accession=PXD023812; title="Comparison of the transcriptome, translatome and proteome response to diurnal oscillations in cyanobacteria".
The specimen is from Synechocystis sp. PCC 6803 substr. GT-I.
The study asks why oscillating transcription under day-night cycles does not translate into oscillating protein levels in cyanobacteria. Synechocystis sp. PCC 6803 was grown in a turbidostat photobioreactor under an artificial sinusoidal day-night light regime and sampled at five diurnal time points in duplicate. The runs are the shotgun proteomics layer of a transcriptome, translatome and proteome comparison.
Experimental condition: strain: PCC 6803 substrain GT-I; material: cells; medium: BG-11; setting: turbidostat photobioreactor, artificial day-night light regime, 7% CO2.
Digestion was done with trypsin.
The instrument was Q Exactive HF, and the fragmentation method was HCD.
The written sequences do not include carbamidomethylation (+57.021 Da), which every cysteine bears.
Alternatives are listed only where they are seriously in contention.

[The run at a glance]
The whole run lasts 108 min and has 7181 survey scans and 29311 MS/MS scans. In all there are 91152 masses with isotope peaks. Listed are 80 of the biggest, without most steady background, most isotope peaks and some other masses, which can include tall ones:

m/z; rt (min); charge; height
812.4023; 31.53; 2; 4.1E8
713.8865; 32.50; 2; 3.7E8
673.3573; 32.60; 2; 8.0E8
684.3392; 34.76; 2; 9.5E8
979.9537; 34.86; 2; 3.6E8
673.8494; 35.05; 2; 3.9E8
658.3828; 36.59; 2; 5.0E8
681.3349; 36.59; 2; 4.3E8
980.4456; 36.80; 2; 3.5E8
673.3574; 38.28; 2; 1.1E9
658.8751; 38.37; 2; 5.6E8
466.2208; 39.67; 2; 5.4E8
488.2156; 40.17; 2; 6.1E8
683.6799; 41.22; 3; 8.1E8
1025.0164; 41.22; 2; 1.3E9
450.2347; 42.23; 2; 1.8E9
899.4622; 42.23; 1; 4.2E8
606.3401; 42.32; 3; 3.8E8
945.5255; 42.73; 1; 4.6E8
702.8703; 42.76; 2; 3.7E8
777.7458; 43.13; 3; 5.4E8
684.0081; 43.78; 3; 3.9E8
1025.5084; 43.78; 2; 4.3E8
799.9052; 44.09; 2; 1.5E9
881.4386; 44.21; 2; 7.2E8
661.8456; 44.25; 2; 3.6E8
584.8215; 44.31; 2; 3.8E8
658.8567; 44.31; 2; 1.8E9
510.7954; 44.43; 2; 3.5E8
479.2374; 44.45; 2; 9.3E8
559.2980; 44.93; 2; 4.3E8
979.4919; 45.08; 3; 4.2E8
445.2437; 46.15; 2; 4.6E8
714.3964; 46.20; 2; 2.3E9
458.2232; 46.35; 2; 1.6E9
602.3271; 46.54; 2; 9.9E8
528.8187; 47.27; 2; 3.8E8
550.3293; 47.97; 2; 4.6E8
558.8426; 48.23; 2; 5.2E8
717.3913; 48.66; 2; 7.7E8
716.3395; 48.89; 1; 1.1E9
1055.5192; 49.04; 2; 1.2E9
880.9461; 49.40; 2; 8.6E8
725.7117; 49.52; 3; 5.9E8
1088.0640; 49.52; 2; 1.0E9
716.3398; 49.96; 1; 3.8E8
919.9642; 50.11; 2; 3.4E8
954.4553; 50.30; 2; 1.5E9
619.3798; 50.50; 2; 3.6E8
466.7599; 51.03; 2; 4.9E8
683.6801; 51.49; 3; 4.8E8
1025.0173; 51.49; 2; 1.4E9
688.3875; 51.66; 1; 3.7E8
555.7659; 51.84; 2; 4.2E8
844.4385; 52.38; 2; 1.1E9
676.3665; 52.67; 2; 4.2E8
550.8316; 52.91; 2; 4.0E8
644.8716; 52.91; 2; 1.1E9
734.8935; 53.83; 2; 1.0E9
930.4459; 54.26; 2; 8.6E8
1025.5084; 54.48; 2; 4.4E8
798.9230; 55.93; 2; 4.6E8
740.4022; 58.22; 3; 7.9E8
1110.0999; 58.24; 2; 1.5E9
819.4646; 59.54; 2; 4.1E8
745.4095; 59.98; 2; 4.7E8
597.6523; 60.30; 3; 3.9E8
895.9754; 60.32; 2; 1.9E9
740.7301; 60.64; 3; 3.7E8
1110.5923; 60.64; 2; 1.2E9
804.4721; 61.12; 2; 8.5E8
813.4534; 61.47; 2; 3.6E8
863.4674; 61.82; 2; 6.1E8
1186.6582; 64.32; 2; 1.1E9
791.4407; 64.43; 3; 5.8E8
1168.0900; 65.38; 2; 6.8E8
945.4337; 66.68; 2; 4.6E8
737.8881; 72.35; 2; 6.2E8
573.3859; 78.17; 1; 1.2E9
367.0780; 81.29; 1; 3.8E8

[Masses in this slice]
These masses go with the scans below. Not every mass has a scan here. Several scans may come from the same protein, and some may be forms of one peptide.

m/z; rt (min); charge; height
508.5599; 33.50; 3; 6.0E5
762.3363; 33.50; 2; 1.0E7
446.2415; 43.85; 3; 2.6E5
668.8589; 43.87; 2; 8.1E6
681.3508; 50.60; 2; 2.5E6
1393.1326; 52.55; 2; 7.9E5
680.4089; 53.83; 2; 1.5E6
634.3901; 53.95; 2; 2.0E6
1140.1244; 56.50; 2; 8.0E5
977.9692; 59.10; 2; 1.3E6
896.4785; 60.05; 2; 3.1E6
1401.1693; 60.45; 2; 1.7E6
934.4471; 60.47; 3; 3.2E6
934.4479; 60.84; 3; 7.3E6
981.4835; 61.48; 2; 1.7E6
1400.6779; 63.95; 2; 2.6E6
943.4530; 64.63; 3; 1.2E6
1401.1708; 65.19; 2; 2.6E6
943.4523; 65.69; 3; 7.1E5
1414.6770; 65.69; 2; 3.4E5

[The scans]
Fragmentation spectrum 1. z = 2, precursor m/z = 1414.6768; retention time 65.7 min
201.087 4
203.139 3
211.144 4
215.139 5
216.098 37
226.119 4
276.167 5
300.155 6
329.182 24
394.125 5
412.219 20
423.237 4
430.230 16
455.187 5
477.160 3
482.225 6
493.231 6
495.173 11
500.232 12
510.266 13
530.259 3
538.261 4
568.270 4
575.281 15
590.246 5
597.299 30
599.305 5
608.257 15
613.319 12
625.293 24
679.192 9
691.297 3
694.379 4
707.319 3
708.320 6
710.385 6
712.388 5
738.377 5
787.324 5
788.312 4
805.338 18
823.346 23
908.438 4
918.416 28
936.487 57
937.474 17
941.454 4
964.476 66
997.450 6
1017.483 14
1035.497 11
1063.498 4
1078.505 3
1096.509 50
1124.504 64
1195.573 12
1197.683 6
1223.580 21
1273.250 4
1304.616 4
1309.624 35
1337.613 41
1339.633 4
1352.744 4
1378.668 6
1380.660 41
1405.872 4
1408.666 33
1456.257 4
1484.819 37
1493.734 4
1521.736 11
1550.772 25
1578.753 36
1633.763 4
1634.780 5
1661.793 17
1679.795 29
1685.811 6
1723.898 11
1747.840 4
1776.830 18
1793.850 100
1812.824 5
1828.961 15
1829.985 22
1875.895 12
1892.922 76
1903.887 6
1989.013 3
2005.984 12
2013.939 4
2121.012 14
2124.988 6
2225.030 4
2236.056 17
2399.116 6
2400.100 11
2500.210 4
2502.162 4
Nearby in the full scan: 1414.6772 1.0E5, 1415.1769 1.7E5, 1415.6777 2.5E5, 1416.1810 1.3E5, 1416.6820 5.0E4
Best candidate: SQLTYDDIVNT[+27.9949]GLANVCPEISSFTR (confidence 0.55); else SQLTYDDIVNTGLANVCPEIS[+27.9949]SFTR (confidence 0.10); else another sequence or form (confidence 0.35)
Protein: Photosystem II extrinsic protein O (psbO, P10549), if the peptide is right
Labelled peaks (best match):
y2 276.17
y3 423.24
y4 510.27
y5 597.30
y6 710.39
y8 936.49
y9 1096.51
y10 1195.57
y11 1309.62
y12 1380.66
y13 1493.73
y14 1550.77
y15 1679.80
y16 1793.85
y17 1892.92
y18 2005.98
y19 2121.01
y20 2236.06
y21 2399.12
b2 216.10
b3 329.18
b4 430.23
b6 708.32
b7 823.35
b9 1035.50
b15 1633.76
y9-H2O 1078.51
y13-H2O²⁺ 738.38
y15-H2O 1661.79
y16-NH3 1776.83
y17-NH3 1875.90
b4-H2O 412.22
b5-H2O 575.28
b6-NH3 691.30
b7-H2O 805.34
b8-H2O 918.42
b9-H2O 1017.48
LT internal 215.14
T[+27.9949]GL internal 300.16
YDD internal 394.13
LTYD internal 493.23
TYDD internal 495.17
b15 M+1 1634.78
y21 M+1 2400.10

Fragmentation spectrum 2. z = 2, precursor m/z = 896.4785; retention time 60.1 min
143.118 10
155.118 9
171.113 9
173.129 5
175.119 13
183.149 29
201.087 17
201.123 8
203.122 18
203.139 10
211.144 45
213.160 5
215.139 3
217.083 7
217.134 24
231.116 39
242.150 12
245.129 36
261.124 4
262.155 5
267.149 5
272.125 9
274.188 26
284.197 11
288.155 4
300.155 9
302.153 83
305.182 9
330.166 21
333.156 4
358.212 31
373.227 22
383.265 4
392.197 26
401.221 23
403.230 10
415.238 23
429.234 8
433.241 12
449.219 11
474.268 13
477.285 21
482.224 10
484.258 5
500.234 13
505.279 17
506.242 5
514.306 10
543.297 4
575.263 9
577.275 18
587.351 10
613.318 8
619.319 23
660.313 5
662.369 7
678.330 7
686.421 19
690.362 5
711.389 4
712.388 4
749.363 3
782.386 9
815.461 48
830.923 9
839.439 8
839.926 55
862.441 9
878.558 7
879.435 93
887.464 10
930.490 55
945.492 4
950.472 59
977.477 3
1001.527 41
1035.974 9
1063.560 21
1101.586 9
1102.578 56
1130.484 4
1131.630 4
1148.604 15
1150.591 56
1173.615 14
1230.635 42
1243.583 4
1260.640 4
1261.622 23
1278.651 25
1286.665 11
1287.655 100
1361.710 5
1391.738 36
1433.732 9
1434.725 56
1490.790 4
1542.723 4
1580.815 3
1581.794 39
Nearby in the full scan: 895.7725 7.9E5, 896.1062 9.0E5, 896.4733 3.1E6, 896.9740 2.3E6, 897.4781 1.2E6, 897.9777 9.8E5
Best candidate: VMAVLQSLAPYWQSAK (confidence 0.99)
Protein: PhoH-like protein (slr2047, P73090)
Labelled peaks:
y3 305.18
y4 433.24
y5 619.32
y6 782.39
y7 879.44
y8 950.47
y9 1063.56
y10 1150.59
y11 1278.65
y12 1391.74
y13 1490.79
b2 231.12
b3 302.15
b4 401.22
b5 514.31
y2-NH3 201.12
y3-NH3 288.16
y11-H2O 1260.64
y11-NH3 1261.62
b7-H2O 711.39
a2 203.12
a4 373.23
prec-H2O²⁺ 887.46
AVL internal 284.20
MAVL internal 415.24
PYWQ internal 575.26
Looks chimeric with: LPFFGGATANEVLAEVR (2+), giving y1 175.12, b2 211.14, y2 274.19, b3 358.21, y3 403.23, y4 474.27, b4 505.28, y5 587.35, y6 686.42, b7 690.36, y7 815.46, b9 862.44, y10 1101.59, y13 1286.67, y14 1433.73, y15 1580.82

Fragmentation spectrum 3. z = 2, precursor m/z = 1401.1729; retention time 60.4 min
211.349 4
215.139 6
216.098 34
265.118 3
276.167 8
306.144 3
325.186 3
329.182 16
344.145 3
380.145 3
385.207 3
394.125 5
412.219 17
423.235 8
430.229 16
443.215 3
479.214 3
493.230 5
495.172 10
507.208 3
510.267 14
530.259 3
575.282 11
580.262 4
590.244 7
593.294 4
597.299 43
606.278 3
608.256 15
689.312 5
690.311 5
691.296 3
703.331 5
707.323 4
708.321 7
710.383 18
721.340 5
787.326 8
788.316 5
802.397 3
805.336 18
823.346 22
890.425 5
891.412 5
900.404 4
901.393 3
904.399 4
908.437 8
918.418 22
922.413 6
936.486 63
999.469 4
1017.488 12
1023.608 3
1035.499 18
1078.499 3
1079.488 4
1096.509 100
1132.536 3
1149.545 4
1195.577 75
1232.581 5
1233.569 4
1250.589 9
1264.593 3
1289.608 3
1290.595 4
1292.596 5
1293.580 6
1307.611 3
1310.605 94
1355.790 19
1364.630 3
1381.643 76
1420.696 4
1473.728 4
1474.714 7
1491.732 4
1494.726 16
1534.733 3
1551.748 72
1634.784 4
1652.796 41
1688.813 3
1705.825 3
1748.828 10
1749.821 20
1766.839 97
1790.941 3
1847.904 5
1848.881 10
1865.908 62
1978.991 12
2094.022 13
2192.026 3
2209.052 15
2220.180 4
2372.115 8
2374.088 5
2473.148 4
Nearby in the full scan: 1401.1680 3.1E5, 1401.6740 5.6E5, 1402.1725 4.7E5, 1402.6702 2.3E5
Best candidate: SQLTYDDIVNTGLAN[+0.9840]VCPEISSFTR (confidence 0.99)
Protein: Photosystem II extrinsic protein O (psbO, P10549)
Labelled peaks:
y2 276.17
y3 423.24
y4 510.27
y5 597.30
y6 710.38
y8 936.49
y9 1096.51
y10 1195.58
y11 1310.61
y12 1381.64
y13 1494.73
y14 1551.75
y15 1652.80
y16 1766.84
y17 1865.91
y18 1978.99
y19 2094.02
y20 2209.05
y21 2372.12
y22 2473.15
b2 216.10
b3 329.18
b4 430.23
b5 593.29
b6 708.32
b7 823.35
b9 1035.50
b10 1149.55
b11 1250.59
b12 1307.61
b13 1420.70
b14 1491.73
b16 1705.83
y9-H2O 1078.50
y9-NH3 1079.49
y11-H2O 1292.60
y11-NH3 1293.58
y14-NH3 1534.73
y15-H2O 1634.78
y16-H2O 1748.83
y16-NH3 1749.82
y17-H2O 1847.90
y17-NH3 1848.88
y20-NH3 2192.03
b4-H2O 412.22
b5-H2O 575.28
b6-H2O 690.31
b6-NH3 691.30
b7-H2O 805.34
b8-H2O 918.42
b9-H2O 1017.49
b11-H2O 1232.58
b11-NH3 1233.57
b12-H2O 1289.61
b12-NH3 1290.60
b14-H2O 1473.73
b14-NH3 1474.71
b16-NH3 1688.81
LT internal 215.14
TY internal 265.12
DDI internal 344.15
TYD internal 380.15
YDD internal 394.13
DDIV internal 443.22
LTYD internal 493.23
TYDD internal 495.17
YDDI internal 507.21

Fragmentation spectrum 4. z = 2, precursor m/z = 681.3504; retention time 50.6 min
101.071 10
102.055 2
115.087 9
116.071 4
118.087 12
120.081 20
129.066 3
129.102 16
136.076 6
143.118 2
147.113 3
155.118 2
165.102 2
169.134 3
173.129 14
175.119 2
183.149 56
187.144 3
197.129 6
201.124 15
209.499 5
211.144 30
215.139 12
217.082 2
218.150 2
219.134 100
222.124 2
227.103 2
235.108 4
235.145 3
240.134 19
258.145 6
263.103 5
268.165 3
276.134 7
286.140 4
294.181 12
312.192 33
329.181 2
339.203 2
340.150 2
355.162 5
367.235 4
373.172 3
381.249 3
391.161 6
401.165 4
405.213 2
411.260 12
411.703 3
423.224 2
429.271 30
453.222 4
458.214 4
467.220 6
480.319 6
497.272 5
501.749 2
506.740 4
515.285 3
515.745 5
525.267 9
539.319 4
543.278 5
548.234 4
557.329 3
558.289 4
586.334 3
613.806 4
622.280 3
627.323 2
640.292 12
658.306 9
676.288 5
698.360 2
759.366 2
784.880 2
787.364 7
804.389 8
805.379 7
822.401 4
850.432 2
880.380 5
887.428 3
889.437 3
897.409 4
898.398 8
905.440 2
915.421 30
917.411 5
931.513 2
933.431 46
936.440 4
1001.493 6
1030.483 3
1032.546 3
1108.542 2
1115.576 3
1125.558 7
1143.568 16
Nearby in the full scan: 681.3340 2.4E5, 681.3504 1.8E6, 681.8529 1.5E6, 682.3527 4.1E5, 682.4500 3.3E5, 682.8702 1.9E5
Best candidate: EKDGIDFQPITV (confidence 0.99)
Protein: Photosystem II extrinsic protein O (psbO, P10549)
Labelled peaks:
y1 118.09
y2 219.13
y4 429.27
y5 557.33
b2 258.15
b3 373.17
b5 543.28
b6 658.31
b7 805.38
b8 933.43
b8²⁺ 467.22
b9 1030.48
b9²⁺ 515.75
b10 1143.57
y2-H2O 201.12
y4-H2O 411.26
y5-H2O 539.32
b2-H2O 240.13
b3-H2O 355.16
b5-H2O 525.27
b6-H2O 640.29
b7-H2O 787.36
b8-H2O 915.42
b8-H2O²⁺ 458.21
b9-H2O²⁺ 506.74
b10-H2O 1125.56
b11-H2O²⁺ 613.81
a1 102.06
a5 515.29
a8 905.44
a10 1115.58
PI-CO internal 183.15
IT-CO internal 187.14
IT-H2O internal 197.13
PI internal 211.14
IT internal 215.14
DF-CO internal 235.11
DF internal 263.10
FQ internal 276.13
DGI internal 286.14
PIT-H2O internal 294.18
PIT internal 312.19
QPI internal 339.20
DFQ internal 391.16
DGID internal 401.17
Imm-Q 101.07
Imm-F 120.08

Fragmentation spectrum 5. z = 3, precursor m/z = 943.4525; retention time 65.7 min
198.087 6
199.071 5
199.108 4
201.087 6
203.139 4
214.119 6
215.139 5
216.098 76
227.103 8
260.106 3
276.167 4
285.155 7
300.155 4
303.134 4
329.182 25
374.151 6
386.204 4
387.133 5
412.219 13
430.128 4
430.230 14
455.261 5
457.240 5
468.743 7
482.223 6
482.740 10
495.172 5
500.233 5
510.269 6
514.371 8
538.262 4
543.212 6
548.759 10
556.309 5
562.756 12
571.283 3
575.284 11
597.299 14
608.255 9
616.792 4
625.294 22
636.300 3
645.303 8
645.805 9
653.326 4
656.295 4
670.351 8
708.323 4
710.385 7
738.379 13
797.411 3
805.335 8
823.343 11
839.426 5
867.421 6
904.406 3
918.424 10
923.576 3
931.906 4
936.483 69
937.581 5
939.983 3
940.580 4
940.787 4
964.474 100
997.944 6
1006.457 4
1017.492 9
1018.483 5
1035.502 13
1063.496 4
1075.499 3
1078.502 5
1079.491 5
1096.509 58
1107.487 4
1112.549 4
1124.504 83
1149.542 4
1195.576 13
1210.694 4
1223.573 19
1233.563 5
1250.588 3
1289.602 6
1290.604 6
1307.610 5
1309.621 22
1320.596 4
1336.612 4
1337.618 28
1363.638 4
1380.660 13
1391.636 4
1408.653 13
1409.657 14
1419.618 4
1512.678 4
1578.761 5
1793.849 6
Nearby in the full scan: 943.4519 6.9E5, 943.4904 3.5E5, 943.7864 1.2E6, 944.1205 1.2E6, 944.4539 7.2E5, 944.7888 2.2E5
Compared with scan 3, this peptide measures about 27.00 Da heavier. The peaks in common include scan 3's b6, b7, b9, b10, b11, b12, y2 and y4. Moved by the same mass: that scan's y11 to 1337.62, y12 to 1408.65, y14 to 1578.76, y16 to 1793.85.
Best candidate: SQLTYDDIVNTGLANVCPEIS[+27.9949]SFTR (confidence 0.55); else SQLTYDDIVNTGLANVCPEISS[+27.9949]FTR (confidence 0.25); else another sequence or form (confidence 0.20)
Protein: Photosystem II extrinsic protein O (psbO, P10549), if the peptide is right
Labelled peaks (best match):
y2 276.17
y4 510.27
y5 625.29
y6 738.38
y7 867.42
y8 964.47
y8²⁺ 482.74
y9 1124.50
y9²⁺ 562.76
y10 1223.57
y11 1337.62
y12 1408.65
y14 1578.76
y16 1793.85
b2 216.10
b3 329.18
b4 430.23
b6 708.32
b7 823.34
b9 1035.50
b10 1149.54
b11 1250.59
b12 1307.61
y9-NH3 1107.49
y11-NH3 1320.60
y12-NH3 1391.64
b2-H2O 198.09
b2-NH3 199.07
b4-H2O 412.22
b5-H2O 575.28
b7-H2O 805.34
b8-H2O 918.42
b9-H2O 1017.49
b11-NH3 1233.56
b12-H2O 1289.60
PE-CO internal 199.11
VN internal 214.12
LT internal 215.14
PE internal 227.10
VC internal 260.11
ANV internal 285.16
NVC internal 374.15
NTGL internal 386.20
CPE internal 387.13
TYDD internal 495.17
b12-H2O M+1 1290.60
y12 M+1 1409.66

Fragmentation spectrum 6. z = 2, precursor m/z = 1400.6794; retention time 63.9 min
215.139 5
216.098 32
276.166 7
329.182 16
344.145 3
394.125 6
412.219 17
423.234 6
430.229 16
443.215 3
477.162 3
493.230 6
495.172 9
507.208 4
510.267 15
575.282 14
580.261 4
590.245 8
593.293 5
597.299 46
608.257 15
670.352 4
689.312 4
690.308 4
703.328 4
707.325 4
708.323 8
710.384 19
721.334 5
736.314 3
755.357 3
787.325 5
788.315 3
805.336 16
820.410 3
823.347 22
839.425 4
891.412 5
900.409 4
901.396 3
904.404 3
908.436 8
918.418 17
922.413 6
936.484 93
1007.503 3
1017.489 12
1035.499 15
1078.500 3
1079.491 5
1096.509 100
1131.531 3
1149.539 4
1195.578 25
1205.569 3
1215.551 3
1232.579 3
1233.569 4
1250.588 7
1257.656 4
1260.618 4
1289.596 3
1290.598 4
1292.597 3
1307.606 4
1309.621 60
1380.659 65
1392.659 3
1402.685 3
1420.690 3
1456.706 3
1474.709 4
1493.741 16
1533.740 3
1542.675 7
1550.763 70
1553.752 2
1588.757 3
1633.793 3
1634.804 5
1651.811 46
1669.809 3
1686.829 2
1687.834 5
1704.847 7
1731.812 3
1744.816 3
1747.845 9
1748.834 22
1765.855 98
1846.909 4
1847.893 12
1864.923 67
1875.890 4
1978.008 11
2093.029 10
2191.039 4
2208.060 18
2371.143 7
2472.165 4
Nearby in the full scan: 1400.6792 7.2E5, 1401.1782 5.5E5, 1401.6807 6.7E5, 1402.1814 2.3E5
Compared with scan 3, this peptide measures about 0.99 Da lighter. Recurring here: that scan's y2, y3, y4, y5, y6, y8, y9 and y10. Moved by the same mass: scan 3's b16 to 1704.85, y11 to 1309.62, y12 to 1380.66, y13 to 1493.74, y14 to 1550.76.
Best candidate: SQLTYDDIVNTGLANVCPEISSFTR (confidence 0.99)
Protein: Photosystem II extrinsic protein O (psbO, P10549)
Labelled peaks:
y2 276.17
y3 423.23
y4 510.27
y5 597.30
y6 710.38
y7 839.43
y8 936.48
y9 1096.51
y10 1195.58
y11 1309.62
y12 1380.66
y13 1493.74
y14 1550.76
y15 1651.81
y16 1765.86
y17 1864.92
y18 1978.01
y19 2093.03
y20 2208.06
y21 2371.14
y22 2472.17
b2 216.10
b3 329.18
b4 430.23
b5 593.29
b6 708.32
b7 823.35
b9 1035.50
b10 1149.54
b11 1250.59
b12 1307.61
b13 1420.69
b16 1704.85
y9-H2O 1078.50
y9-NH3 1079.49
y11-NH3 1292.60
y14-NH3 1533.74
y15-H2O 1633.79
y16-H2O 1747.85
y16-NH3 1748.83
y17-H2O 1846.91
y17-NH3 1847.89
y20-NH3 2191.04
b4-H2O 412.22
b5-H2O 575.28
b6-H2O 690.31
b7-H2O 805.34
b8-H2O 918.42
b9-H2O 1017.49
b10-H2O 1131.53
b11-H2O 1232.58
b11-NH3 1233.57
b12-H2O 1289.60
b13-H2O 1402.69
b14-NH3 1474.71
b15-NH3 1588.76
b16-H2O 1686.83
a9 1007.50
LT internal 215.14
DDI internal 344.15
YDD internal 394.13
DDIV internal 443.22
LTYD internal 493.23
TYDD internal 495.17
YDDI internal 507.21
b12-H2O M+1 1290.60
y15-H2O M+1 1634.80
b16-H2O M+1 1687.83

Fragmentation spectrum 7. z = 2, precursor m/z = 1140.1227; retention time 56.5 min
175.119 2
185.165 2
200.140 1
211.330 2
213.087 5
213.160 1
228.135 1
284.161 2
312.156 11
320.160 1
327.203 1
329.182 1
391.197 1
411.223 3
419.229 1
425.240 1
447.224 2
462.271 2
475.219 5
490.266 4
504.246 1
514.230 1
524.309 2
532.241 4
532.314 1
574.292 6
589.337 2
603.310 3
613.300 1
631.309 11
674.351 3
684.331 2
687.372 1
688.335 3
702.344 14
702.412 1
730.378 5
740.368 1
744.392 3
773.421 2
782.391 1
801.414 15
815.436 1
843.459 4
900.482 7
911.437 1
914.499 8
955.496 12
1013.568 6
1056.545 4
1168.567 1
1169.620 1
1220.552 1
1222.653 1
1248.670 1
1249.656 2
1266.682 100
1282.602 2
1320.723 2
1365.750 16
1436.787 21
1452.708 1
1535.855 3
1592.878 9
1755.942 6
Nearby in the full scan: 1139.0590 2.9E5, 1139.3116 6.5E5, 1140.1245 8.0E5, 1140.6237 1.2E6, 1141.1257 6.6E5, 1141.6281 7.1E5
Best candidate: VIPDVYGVAVPLTPAVNPSTNR (confidence 0.99)
Protein: Phytochrome-like protein Cph1 (cph1, Q55168)
Labelled peaks:
y1 175.12
y5 574.29
y6 688.34
y9 955.50
y10 1056.55
y11 1169.62
y12 1266.68
y13 1365.75
y14 1436.79
y15 1535.86
y16 1592.88
y17 1755.94
b2 213.16
b4 425.24
b5 524.31
b6 687.37
b7 744.39
b8 843.46
b9 914.50
b10 1013.57
y12-H2O 1248.67
y12-NH3 1249.66
a2 185.17
PD internal 213.09
GVA internal 228.14
PDV internal 312.16
VYG internal 320.16
GVAV internal 327.20
YGVA internal 391.20
VYGV internal 419.23
PDVY internal 475.22
PDVYG internal 532.24
PDVYGV internal 631.31

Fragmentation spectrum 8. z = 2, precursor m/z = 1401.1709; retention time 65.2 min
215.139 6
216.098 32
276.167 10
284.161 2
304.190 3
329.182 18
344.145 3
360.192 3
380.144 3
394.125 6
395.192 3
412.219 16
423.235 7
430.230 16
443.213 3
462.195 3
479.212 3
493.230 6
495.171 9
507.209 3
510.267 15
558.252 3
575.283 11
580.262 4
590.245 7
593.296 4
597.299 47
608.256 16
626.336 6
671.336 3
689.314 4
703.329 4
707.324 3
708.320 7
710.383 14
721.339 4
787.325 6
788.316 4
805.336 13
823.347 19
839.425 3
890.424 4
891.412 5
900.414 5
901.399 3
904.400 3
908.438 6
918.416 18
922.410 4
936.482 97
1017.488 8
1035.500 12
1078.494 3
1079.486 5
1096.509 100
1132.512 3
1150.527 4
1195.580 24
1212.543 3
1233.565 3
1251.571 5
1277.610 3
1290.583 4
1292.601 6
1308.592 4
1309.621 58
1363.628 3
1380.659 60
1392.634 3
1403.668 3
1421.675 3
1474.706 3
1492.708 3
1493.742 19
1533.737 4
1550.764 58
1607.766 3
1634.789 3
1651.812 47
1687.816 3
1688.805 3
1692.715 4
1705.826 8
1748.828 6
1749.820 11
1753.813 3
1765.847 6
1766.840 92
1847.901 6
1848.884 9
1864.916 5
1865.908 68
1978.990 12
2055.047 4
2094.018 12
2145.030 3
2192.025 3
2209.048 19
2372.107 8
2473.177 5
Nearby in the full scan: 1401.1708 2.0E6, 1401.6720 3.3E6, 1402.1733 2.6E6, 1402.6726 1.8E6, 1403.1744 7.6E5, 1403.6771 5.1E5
Same precursor as scan 3, but 5 min later. A modification may sit on another residue here, which would move the fragments between the two sites. Recurring here: that scan's y9, y10, y16, y17, y18, y19, y20 and y21.
Best candidate: SQLTYDDIVN[+0.9840]TGLANVCPEISSFTR (confidence 0.99)
Protein: Photosystem II extrinsic protein O (psbO, P10549)
Labelled peaks:
y2 276.17
y3 423.24
y4 510.27
y5 597.30
y6 710.38
y7 839.43
y8 936.48
y9 1096.51
y10 1195.58
y11 1309.62
y12 1380.66
y13 1493.74
y14 1550.76
y15 1651.81
y16 1766.84
y17 1865.91
y18 1978.99
y19 2094.02
y20 2209.05
y21 2372.11
b2 216.10
b3 329.18
b4 430.23
b5 593.30
b6 708.32
b7 823.35
b9 1035.50
b10 1150.53
b11 1251.57
b12 1308.59
b13 1421.68
b14 1492.71
b16 1705.83
y9-H2O 1078.49
y9-NH3 1079.49
y11-NH3 1292.60
y12-NH3 1363.63
y14-NH3 1533.74
y15-NH3 1634.79
y16-H2O 1748.83
y16-NH3 1749.82
y17-H2O 1847.90
y17-NH3 1848.88
y20-NH3 2192.03
b4-H2O 412.22
b5-H2O 575.28
b7-H2O 805.34
b8-H2O 918.42
b9-H2O 1017.49
b10-H2O 1132.51
b11-H2O 1233.57
b12-H2O 1290.58
b13-H2O 1403.67
b14-H2O 1474.71
b16-H2O 1687.82
b16-NH3 1688.81
LT internal 215.14
DDI internal 344.15
TYD internal 380.14
YDD internal 394.13
DDIV internal 443.21
LTYD internal 493.23
TYDD internal 495.17
YDDI internal 507.21

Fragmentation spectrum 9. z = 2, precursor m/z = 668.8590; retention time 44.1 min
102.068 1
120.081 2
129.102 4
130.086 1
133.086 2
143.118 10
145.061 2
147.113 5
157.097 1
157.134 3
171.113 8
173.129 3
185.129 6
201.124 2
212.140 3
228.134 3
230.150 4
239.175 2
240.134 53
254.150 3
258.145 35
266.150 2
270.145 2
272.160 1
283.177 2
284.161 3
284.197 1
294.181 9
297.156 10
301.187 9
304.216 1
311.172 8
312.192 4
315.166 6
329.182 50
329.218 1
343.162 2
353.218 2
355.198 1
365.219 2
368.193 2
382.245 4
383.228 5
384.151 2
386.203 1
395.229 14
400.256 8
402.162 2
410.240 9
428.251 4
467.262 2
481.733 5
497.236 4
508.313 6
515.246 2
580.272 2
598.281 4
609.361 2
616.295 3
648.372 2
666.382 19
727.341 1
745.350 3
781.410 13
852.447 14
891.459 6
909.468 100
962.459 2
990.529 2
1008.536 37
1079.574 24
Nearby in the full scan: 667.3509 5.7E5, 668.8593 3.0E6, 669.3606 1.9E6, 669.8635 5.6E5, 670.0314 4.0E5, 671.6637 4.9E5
Best candidate: GSIAVGADGTLTFK (confidence 0.99)
Protein: Photosystem II extrinsic protein O (psbO, P10549)
Labelled peaks:
y1 147.11
y2 294.18
y3 395.23
y4 508.31
y5 609.36
y6 666.38
y7 781.41
y8 852.45
y9 909.47
y10 1008.54
y11 1079.57
b2 145.06
b3 258.15
b4 329.18
b5 428.25
y1-H2O 129.10
y1-NH3 130.09
y6-H2O 648.37
y9-H2O 891.46
y10-H2O 990.53
b3-H2O 240.13
b4-H2O 311.17
b5-H2O 410.24
b6-H2O 467.26
a3 230.15
a4 301.19
a5 400.26
AV-CO internal 143.12
VG internal 157.10
IA-CO internal 157.13
AV internal 171.11
SI-CO internal 173.13
IA internal 185.13
SI internal 201.12
AVG internal 228.13
SIA-H2O internal 254.15
SIA internal 272.16
IAV internal 284.20
VGAD internal 343.16
Imm-F 120.08

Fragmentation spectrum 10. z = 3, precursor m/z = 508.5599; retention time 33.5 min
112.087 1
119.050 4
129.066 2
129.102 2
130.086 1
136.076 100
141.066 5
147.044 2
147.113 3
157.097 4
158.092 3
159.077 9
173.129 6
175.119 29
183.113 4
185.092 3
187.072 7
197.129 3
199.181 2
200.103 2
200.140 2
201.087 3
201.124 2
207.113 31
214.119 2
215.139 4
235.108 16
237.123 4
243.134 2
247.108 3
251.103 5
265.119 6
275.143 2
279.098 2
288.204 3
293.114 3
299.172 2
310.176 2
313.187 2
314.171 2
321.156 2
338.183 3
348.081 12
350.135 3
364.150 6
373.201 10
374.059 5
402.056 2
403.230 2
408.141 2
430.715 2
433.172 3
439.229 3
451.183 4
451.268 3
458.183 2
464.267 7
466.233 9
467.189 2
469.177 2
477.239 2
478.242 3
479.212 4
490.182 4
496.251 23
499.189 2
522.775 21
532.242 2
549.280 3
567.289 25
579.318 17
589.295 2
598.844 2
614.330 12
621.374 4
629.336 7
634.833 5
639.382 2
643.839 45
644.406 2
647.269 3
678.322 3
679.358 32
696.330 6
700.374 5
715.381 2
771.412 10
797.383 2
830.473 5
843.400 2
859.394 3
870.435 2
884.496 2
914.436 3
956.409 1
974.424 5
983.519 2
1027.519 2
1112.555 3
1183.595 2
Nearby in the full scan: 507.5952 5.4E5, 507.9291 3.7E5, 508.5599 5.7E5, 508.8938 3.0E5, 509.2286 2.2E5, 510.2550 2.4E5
Best candidate: GEYTVDYEAGTYR (confidence 0.99)
Protein: Ssr0693 protein (ssr0693, P74793)
Labelled peaks:
y1 175.12
y2 338.18
y3 439.23
y4 496.25
y5 567.29
y6 696.33
y7 859.39
y8 974.42
b2 187.07
b3 350.14
b4 451.18
y1-NH3 158.09
y2-NH3 321.16
y4-H2O 478.24
y5-H2O 549.28
y5-H2O²⁺ 275.14
y6-H2O 678.32
y8-H2O 956.41
b4-H2O 433.17
b5-H2O 532.24
b6-H2O 647.27
a2 159.08
YEA internal 364.15
DYE internal 408.14
YTVD internal 479.21
Imm-R-NH3 112.09
Imm-Y 136.08

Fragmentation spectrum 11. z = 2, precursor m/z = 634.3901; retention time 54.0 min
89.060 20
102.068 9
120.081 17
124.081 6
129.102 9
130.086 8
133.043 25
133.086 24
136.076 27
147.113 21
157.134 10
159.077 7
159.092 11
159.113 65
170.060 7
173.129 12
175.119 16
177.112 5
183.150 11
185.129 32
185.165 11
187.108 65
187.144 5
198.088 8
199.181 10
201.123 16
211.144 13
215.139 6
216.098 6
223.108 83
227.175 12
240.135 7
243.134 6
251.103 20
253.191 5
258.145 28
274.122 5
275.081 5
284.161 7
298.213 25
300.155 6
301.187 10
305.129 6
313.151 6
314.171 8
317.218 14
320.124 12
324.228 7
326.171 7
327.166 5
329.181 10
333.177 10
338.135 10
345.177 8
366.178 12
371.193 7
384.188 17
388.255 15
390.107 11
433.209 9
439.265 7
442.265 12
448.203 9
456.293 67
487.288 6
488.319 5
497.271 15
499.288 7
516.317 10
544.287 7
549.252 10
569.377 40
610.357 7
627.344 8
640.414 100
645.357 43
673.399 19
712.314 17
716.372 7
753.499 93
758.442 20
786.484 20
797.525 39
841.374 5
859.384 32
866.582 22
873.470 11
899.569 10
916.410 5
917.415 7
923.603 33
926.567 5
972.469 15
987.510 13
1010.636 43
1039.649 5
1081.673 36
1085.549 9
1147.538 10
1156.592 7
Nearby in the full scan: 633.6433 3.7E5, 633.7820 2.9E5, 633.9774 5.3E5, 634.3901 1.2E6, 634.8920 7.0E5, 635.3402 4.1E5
Best candidate: SVASGLLAIPIAR (confidence 0.99)
Protein: Phytochrome-like protein Cph1 (cph1, Q55168)
Labelled peaks:
y1 175.12
y4 456.29
y5 569.38
y6 640.41
y7 753.50
y8 866.58
y9 923.60
y10 1010.64
y11 1081.67
b2 187.11
b3 258.15
b4 345.18
y4-NH3 439.27
b3-H2O 240.14
b4-H2O 327.17
b5-H2O 384.19
b6-H2O 497.27
b7-H2O 610.36
a2 159.11
ASG-H2O internal 198.09
ASG internal 216.10
LLA internal 298.21
IPI internal 324.23
ASGL internal 329.18

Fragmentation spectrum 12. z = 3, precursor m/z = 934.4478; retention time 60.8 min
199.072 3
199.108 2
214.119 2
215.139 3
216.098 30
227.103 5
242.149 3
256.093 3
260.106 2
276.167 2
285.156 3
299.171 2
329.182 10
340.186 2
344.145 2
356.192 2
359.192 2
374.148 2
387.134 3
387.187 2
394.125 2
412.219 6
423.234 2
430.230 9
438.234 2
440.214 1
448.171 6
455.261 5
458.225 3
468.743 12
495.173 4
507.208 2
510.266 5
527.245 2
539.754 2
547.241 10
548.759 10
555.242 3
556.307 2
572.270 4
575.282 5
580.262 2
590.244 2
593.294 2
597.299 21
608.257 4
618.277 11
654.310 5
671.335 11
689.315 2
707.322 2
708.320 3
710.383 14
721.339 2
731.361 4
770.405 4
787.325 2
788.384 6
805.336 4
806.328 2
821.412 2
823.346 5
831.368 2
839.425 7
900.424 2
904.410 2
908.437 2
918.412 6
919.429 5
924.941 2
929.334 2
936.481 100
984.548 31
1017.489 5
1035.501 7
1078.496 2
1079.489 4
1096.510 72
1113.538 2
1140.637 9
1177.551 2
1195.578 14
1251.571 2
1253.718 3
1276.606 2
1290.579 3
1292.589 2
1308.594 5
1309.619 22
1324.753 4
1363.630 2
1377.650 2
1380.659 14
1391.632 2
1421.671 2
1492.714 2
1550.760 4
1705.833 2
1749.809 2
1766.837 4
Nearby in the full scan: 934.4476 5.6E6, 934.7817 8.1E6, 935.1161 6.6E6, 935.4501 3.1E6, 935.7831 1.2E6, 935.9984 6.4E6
Same neutral mass as scan 8, at another charge, but 4 min earlier. Shared peaks include that scan's y7, y8, y9, y10, y11, y12, y14 and y16.
Best candidate: SQLTYDDIVN[+0.9840]TGLANVCPEISSFTR (confidence 0.99)
Protein: Photosystem II extrinsic protein O (psbO, P10549)
Labelled peaks:
y2 276.17
y3 423.23
y4 510.27
y5 597.30
y6 710.38
y7 839.43
y8 936.48
y8²⁺ 468.74
y9 1096.51
y9²⁺ 548.76
y10 1195.58
y11 1309.62
y12 1380.66
y14 1550.76
y16 1766.84
b2 216.10
b3 329.18
b4 430.23
b5 593.29
b6 708.32
b7 823.35
b9 1035.50
b11 1251.57
b12 1308.59
b13 1421.67
b14 1492.71
b16 1705.83
y7-H2O 821.41
y9-H2O 1078.50
y9-NH3 1079.49
y9-H2O²⁺ 539.75
y11-NH3 1292.59
y12-NH3 1363.63
y16-NH3 1749.81
y17-NH3²⁺ 924.94
b2-NH3 199.07
b4-H2O 412.22
b5-H2O 575.28
b7-H2O 805.34
b8-H2O 918.41
b9-H2O 1017.49
b12-H2O 1290.58
PE-CO internal 199.11
NV internal 214.12
LT internal 215.14
PE internal 227.10
QL internal 242.15
VC internal 260.11
ANV internal 285.16
LAN internal 299.17
PEI internal 340.19
DDI internal 344.15
GLAN internal 356.19
NVC internal 374.15
CPE internal 387.13
N[+0.9840]TGL internal 387.19
YDD internal 394.13
TYDD internal 495.17
YDDI internal 507.21

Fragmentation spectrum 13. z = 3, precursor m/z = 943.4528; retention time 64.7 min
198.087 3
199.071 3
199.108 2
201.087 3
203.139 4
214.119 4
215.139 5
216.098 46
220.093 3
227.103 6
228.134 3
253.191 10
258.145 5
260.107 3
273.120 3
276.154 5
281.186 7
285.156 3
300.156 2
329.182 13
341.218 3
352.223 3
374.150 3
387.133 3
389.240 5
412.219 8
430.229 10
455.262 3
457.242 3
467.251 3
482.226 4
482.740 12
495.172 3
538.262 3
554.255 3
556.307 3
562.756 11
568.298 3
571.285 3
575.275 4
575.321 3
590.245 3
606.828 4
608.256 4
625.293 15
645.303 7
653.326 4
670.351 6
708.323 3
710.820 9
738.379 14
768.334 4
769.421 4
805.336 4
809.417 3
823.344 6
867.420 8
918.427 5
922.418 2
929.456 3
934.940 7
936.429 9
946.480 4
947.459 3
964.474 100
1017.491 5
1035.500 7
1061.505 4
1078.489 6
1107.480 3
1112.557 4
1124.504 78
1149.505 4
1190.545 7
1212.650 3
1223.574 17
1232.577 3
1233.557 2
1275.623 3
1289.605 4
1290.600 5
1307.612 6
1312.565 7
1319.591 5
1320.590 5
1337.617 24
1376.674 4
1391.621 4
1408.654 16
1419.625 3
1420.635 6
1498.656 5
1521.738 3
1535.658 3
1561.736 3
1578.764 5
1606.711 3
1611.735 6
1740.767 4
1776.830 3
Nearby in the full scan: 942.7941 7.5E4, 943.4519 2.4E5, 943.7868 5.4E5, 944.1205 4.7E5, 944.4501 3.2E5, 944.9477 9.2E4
Relative to scan 6, the neutral mass is about 27.99 Da heavier. Recurring here: that scan's b2, b3, b4, b6, b7, b9 and b12. Moved by the same mass: scan 6's y4 to 538.26, y5 to 625.29, y6 to 738.38, y7 to 867.42, y8 to 964.47.
Best candidate: SQLTYDDIVNTGLANVCPEISS[+27.9949]FTR (confidence 0.50); else SQLTYDDIVNTGLANVCPEISSFT[+27.9949]R (confidence 0.35); else another sequence or form (confidence 0.15)
Protein: Photosystem II extrinsic protein O (psbO, P10549)
Labelled peaks (best match):
y4 538.26
y5 625.29
y6 738.38
y7 867.42
y8 964.47
y8²⁺ 482.74
y9 1124.50
y9²⁺ 562.76
y10 1223.57
y11 1337.62
y12 1408.65
y13 1521.74
y14 1578.76
b2 216.10
b3 329.18
b4 430.23
b6 708.32
b7 823.34
b8 936.43
b9 1035.50
b12 1307.61
y9-NH3 1107.48
y11-NH3 1320.59
y12-NH3 1391.62
y14-NH3 1561.74
y16-NH3 1776.83
b2-H2O 198.09
b2-NH3 199.07
b4-H2O 412.22
b7-H2O 805.34
b8-H2O 918.43
b9-H2O 1017.49
b11-H2O 1232.58
b11-NH3 1233.56
b12-H2O 1289.61
PE-CO internal 199.11
VN internal 214.12
LT internal 215.14
PE internal 227.10
VC internal 260.11
NTG internal 273.12
ANV internal 285.16
NVC internal 374.15
CPE internal 387.13
TYDD internal 495.17
b12-H2O M+1 1290.60

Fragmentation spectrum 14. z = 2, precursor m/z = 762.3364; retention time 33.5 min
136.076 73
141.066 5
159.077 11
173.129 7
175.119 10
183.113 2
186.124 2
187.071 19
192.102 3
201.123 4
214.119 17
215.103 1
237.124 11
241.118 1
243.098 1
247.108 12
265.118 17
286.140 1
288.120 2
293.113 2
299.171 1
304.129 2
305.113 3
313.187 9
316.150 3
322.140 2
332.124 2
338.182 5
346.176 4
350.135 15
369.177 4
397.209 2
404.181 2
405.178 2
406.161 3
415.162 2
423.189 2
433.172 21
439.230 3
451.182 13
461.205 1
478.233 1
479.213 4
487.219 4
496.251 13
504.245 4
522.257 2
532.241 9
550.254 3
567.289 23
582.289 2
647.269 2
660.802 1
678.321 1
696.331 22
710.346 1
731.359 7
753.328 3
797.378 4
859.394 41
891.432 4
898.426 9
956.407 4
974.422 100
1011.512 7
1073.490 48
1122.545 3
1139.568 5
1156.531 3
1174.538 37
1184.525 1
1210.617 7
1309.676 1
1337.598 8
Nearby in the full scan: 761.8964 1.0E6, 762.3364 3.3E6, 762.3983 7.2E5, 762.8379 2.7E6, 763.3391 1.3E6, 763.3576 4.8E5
Same neutral mass as scan 10, at another charge and at about the same time. The peaks in common include that scan's y1, y2, y3, y4, y5, y6, y7 and y8.
Best candidate: GEYTVDYEAGTYR (confidence 0.99)
Protein: Ssr0693 protein (ssr0693, P74793)
Labelled peaks:
y1 175.12
y2 338.18
y3 439.23
y4 496.25
y5 567.29
y6 696.33
y7 859.39
y8 974.42
y9 1073.49
y10 1174.54
y11 1337.60
b2 187.07
b3 350.14
b4 451.18
b5 550.25
y6-H2O 678.32
y8-H2O 956.41
y10-H2O 1156.53
b3-H2O 332.12
b4-H2O 433.17
b5-H2O 532.24
b6-H2O 647.27
a2 159.08
a3 322.14
a4 423.19
a5 522.26
prec-H2O²⁺ 753.33
TV-CO internal 173.13
TV-H2O internal 183.11
TV internal 201.12
VD internal 215.10
YT-CO internal 237.12
YT-H2O internal 247.11
YT internal 265.12
EY internal 293.11
TVD internal 316.15
YTVD internal 479.21
Imm-Y 136.08
Looks chimeric with: VNVAQLTSQGQSYK (2+), giving b2 214.12, b3 313.19, y3 397.21, y5 582.29, y6 710.35, y7 797.38, y8 898.43, y9 1011.51, y10 1139.57, y12 1309.68

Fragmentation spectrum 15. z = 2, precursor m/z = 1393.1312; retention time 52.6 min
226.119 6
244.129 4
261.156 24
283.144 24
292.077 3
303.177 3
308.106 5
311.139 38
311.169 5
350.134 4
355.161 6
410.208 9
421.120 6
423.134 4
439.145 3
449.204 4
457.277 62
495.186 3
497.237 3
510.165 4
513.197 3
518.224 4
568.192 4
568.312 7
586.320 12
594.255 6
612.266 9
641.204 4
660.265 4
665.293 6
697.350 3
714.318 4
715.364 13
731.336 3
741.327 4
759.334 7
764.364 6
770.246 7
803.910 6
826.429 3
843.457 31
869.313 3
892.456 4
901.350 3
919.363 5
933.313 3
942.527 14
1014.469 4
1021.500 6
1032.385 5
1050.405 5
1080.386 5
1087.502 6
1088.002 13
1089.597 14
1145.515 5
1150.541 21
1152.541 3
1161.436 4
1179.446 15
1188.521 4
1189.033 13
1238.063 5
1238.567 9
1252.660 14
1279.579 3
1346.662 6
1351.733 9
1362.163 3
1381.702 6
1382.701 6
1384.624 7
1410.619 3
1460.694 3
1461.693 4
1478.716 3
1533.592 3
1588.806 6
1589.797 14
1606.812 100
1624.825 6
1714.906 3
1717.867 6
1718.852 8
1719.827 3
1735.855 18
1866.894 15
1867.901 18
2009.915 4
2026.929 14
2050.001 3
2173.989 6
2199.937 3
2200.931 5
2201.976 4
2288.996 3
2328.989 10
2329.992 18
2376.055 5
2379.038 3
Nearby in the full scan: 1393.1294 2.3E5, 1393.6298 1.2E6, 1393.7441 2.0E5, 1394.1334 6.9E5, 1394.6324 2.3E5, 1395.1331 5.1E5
Best candidate: YFVSDFCMEPQEYFVKEEPVNK (confidence 0.99)
Protein: Photosystem II extrinsic protein O (psbO, P10549)
Labelled peaks:
y2 261.16
y4 457.28
y5 586.32
y6 715.36
y7 843.46
y8 942.53
y9 1089.60
y10 1252.66
y11 1381.70
y13 1606.81
y13²⁺ 803.91
y14 1735.86
y15 1866.89
y16 2026.93
y17 2173.99
y17²⁺ 1087.50
y19 2376.06
y19²⁺ 1188.52
y20²⁺ 1238.06
b2 311.14
b3 410.21
b4 497.24
b5 612.27
b6 759.33
b7 919.36
b8 1050.41
b9 1179.45
b12 1533.59
b17 2199.94
b18 2328.99
y2-NH3 244.13
y5-H2O 568.31
y6-H2O 697.35
y7-NH3 826.43
y13-H2O 1588.81
y13-NH3 1589.80
y16-NH3 2009.92
b5-H2O 594.26
b6-H2O 741.33
b7-H2O 901.35
b8-H2O 1032.39
b9-H2O 1161.44
a2 283.14
a6 731.34
prec-NH3²⁺ 1384.62
PQ internal 226.12
CM internal 292.08
FC internal 308.11
PVN internal 311.17
SDF internal 350.13
EPQ internal 355.16
CME internal 421.12
DFC internal 423.13
FCM internal 439.15
FVSD internal 449.20
SDFC internal 510.17
PQEY internal 518.22
FCME internal 568.19
PQEYF internal 665.29
PQEYFV internal 764.36
y17²⁺ M+1 1088.00
y20²⁺ M+1 1238.57
y11 M+1 1382.70
y15 M+1 1867.90
b17 M+1 2200.93
b18 M+1 2329.99

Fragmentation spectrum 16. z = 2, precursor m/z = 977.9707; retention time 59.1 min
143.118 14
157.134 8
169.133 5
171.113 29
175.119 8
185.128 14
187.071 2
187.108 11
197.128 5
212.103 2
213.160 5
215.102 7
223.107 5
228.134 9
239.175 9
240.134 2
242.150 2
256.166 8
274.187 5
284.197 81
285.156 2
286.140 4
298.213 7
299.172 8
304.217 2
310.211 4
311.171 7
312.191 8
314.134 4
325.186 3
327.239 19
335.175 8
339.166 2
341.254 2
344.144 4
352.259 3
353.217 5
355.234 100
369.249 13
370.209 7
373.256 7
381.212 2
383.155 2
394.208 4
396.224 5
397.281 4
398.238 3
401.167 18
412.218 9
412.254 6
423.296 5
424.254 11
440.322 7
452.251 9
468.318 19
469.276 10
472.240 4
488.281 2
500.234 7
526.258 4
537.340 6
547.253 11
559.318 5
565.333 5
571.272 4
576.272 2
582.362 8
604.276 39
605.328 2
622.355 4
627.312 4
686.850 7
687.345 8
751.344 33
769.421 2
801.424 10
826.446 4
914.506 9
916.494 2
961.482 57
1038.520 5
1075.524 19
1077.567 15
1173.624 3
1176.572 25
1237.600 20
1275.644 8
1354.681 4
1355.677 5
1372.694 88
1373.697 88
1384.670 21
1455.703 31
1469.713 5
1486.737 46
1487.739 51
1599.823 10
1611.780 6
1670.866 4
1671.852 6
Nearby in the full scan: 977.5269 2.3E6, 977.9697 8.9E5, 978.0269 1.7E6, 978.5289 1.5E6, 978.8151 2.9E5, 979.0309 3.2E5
Best candidate: DVEGVAFCYLNQADVVR (confidence 0.99)
Protein: PhoH-like protein (slr2047, P73090)
Labelled peaks:
y1 175.12
y2 274.19
y3 373.26
y4 488.28
y5 559.32
y7 801.42
y8 914.51
y9 1077.57
y10 1237.60
y11 1384.67
y12 1455.70
y14 1611.78
b2 215.10
b3 344.14
b4 401.17
b5 500.23
b6 571.27
b4-H2O 383.16
a2 187.11
a5 472.24
Looks chimeric with: AVLAINPVTNPIFGPDGMK (2+), giving b2 171.11, b3 284.20, y3 335.18, b4 355.23, b5 468.32, y5 547.25, b6 582.36, y6 604.28, y7 751.34, y9 961.48, y10 1075.52, y11 1176.57, y12 1275.64, y13 1372.69, y14 1486.74, y15 1599.82, y16 1670.87

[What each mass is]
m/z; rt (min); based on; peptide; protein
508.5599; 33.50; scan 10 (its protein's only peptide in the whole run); GEYTVDYEAGTYR; Ssr0693 protein (P74793) (rests on one peptide)
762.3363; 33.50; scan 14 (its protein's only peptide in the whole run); GEYTVDYEAGTYR; Ssr0693 protein (P74793) (rests on one peptide)
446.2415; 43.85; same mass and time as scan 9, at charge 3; GSIAVGADGTLTFK; psbO
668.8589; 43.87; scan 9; GSIAVGADGTLTFK; psbO
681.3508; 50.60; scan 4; EKDGIDFQPITV; psbO
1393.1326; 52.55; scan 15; YFVSDFCMEPQEYFVKEEPVNK; psbO
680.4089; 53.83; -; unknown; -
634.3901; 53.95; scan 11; SVASGLLAIPIAR; cph1
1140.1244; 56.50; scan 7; VIPDVYGVAVPLTPAVNPSTNR; cph1
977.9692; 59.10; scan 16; DVEGVAFCYLNQADVVR; slr2047
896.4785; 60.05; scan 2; VMAVLQSLAPYWQSAK; slr2047
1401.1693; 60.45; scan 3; SQLTYDDIVNTGLAN[+0.9840]VCPEISSFTR; psbO
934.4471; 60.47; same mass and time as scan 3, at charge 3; SQLTYDDIVNTGLAN[+0.9840]VCPEISSFTR; psbO
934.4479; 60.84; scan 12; SQLTYDDIVN[+0.9840]TGLANVCPEISSFTR; psbO
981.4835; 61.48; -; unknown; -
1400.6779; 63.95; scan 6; SQLTYDDIVNTGLANVCPEISSFTR; psbO
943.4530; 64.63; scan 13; SQLTYDDIVNTGLANVCPEISS[+27.9949]FTR (site uncertain); psbO
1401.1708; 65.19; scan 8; SQLTYDDIVN[+0.9840]TGLANVCPEISSFTR; psbO
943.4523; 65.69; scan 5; SQLTYDDIVNTGLANVCPEIS[+27.9949]SFTR (uncertain); psbO, if the peptide is right
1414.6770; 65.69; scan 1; SQLTYDDIVNT[+27.9949]GLANVCPEISSFTR (uncertain); psbO, if the peptide is right

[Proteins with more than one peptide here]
- Scans 2 and 16: 2 peptides of PhoH-like protein (slr2047, P73090). These scans cover residues 57-72 and 286-302 of its 328 residues.
- Scans 3, 4, 6, 8, 9, 12, 13 and 15: 4 peptides of Photosystem II extrinsic protein O (psbO, P10549). These scans cover residues 32-56, 67-88 and 112-137 of its 274 residues. Scans 1 and 5 may belong here too.
- Scans 7 and 11: 2 peptides of Phytochrome-like protein Cph1 (cph1, Q55168). These scans cover residues 223-244 and 421-433 of its 748 residues.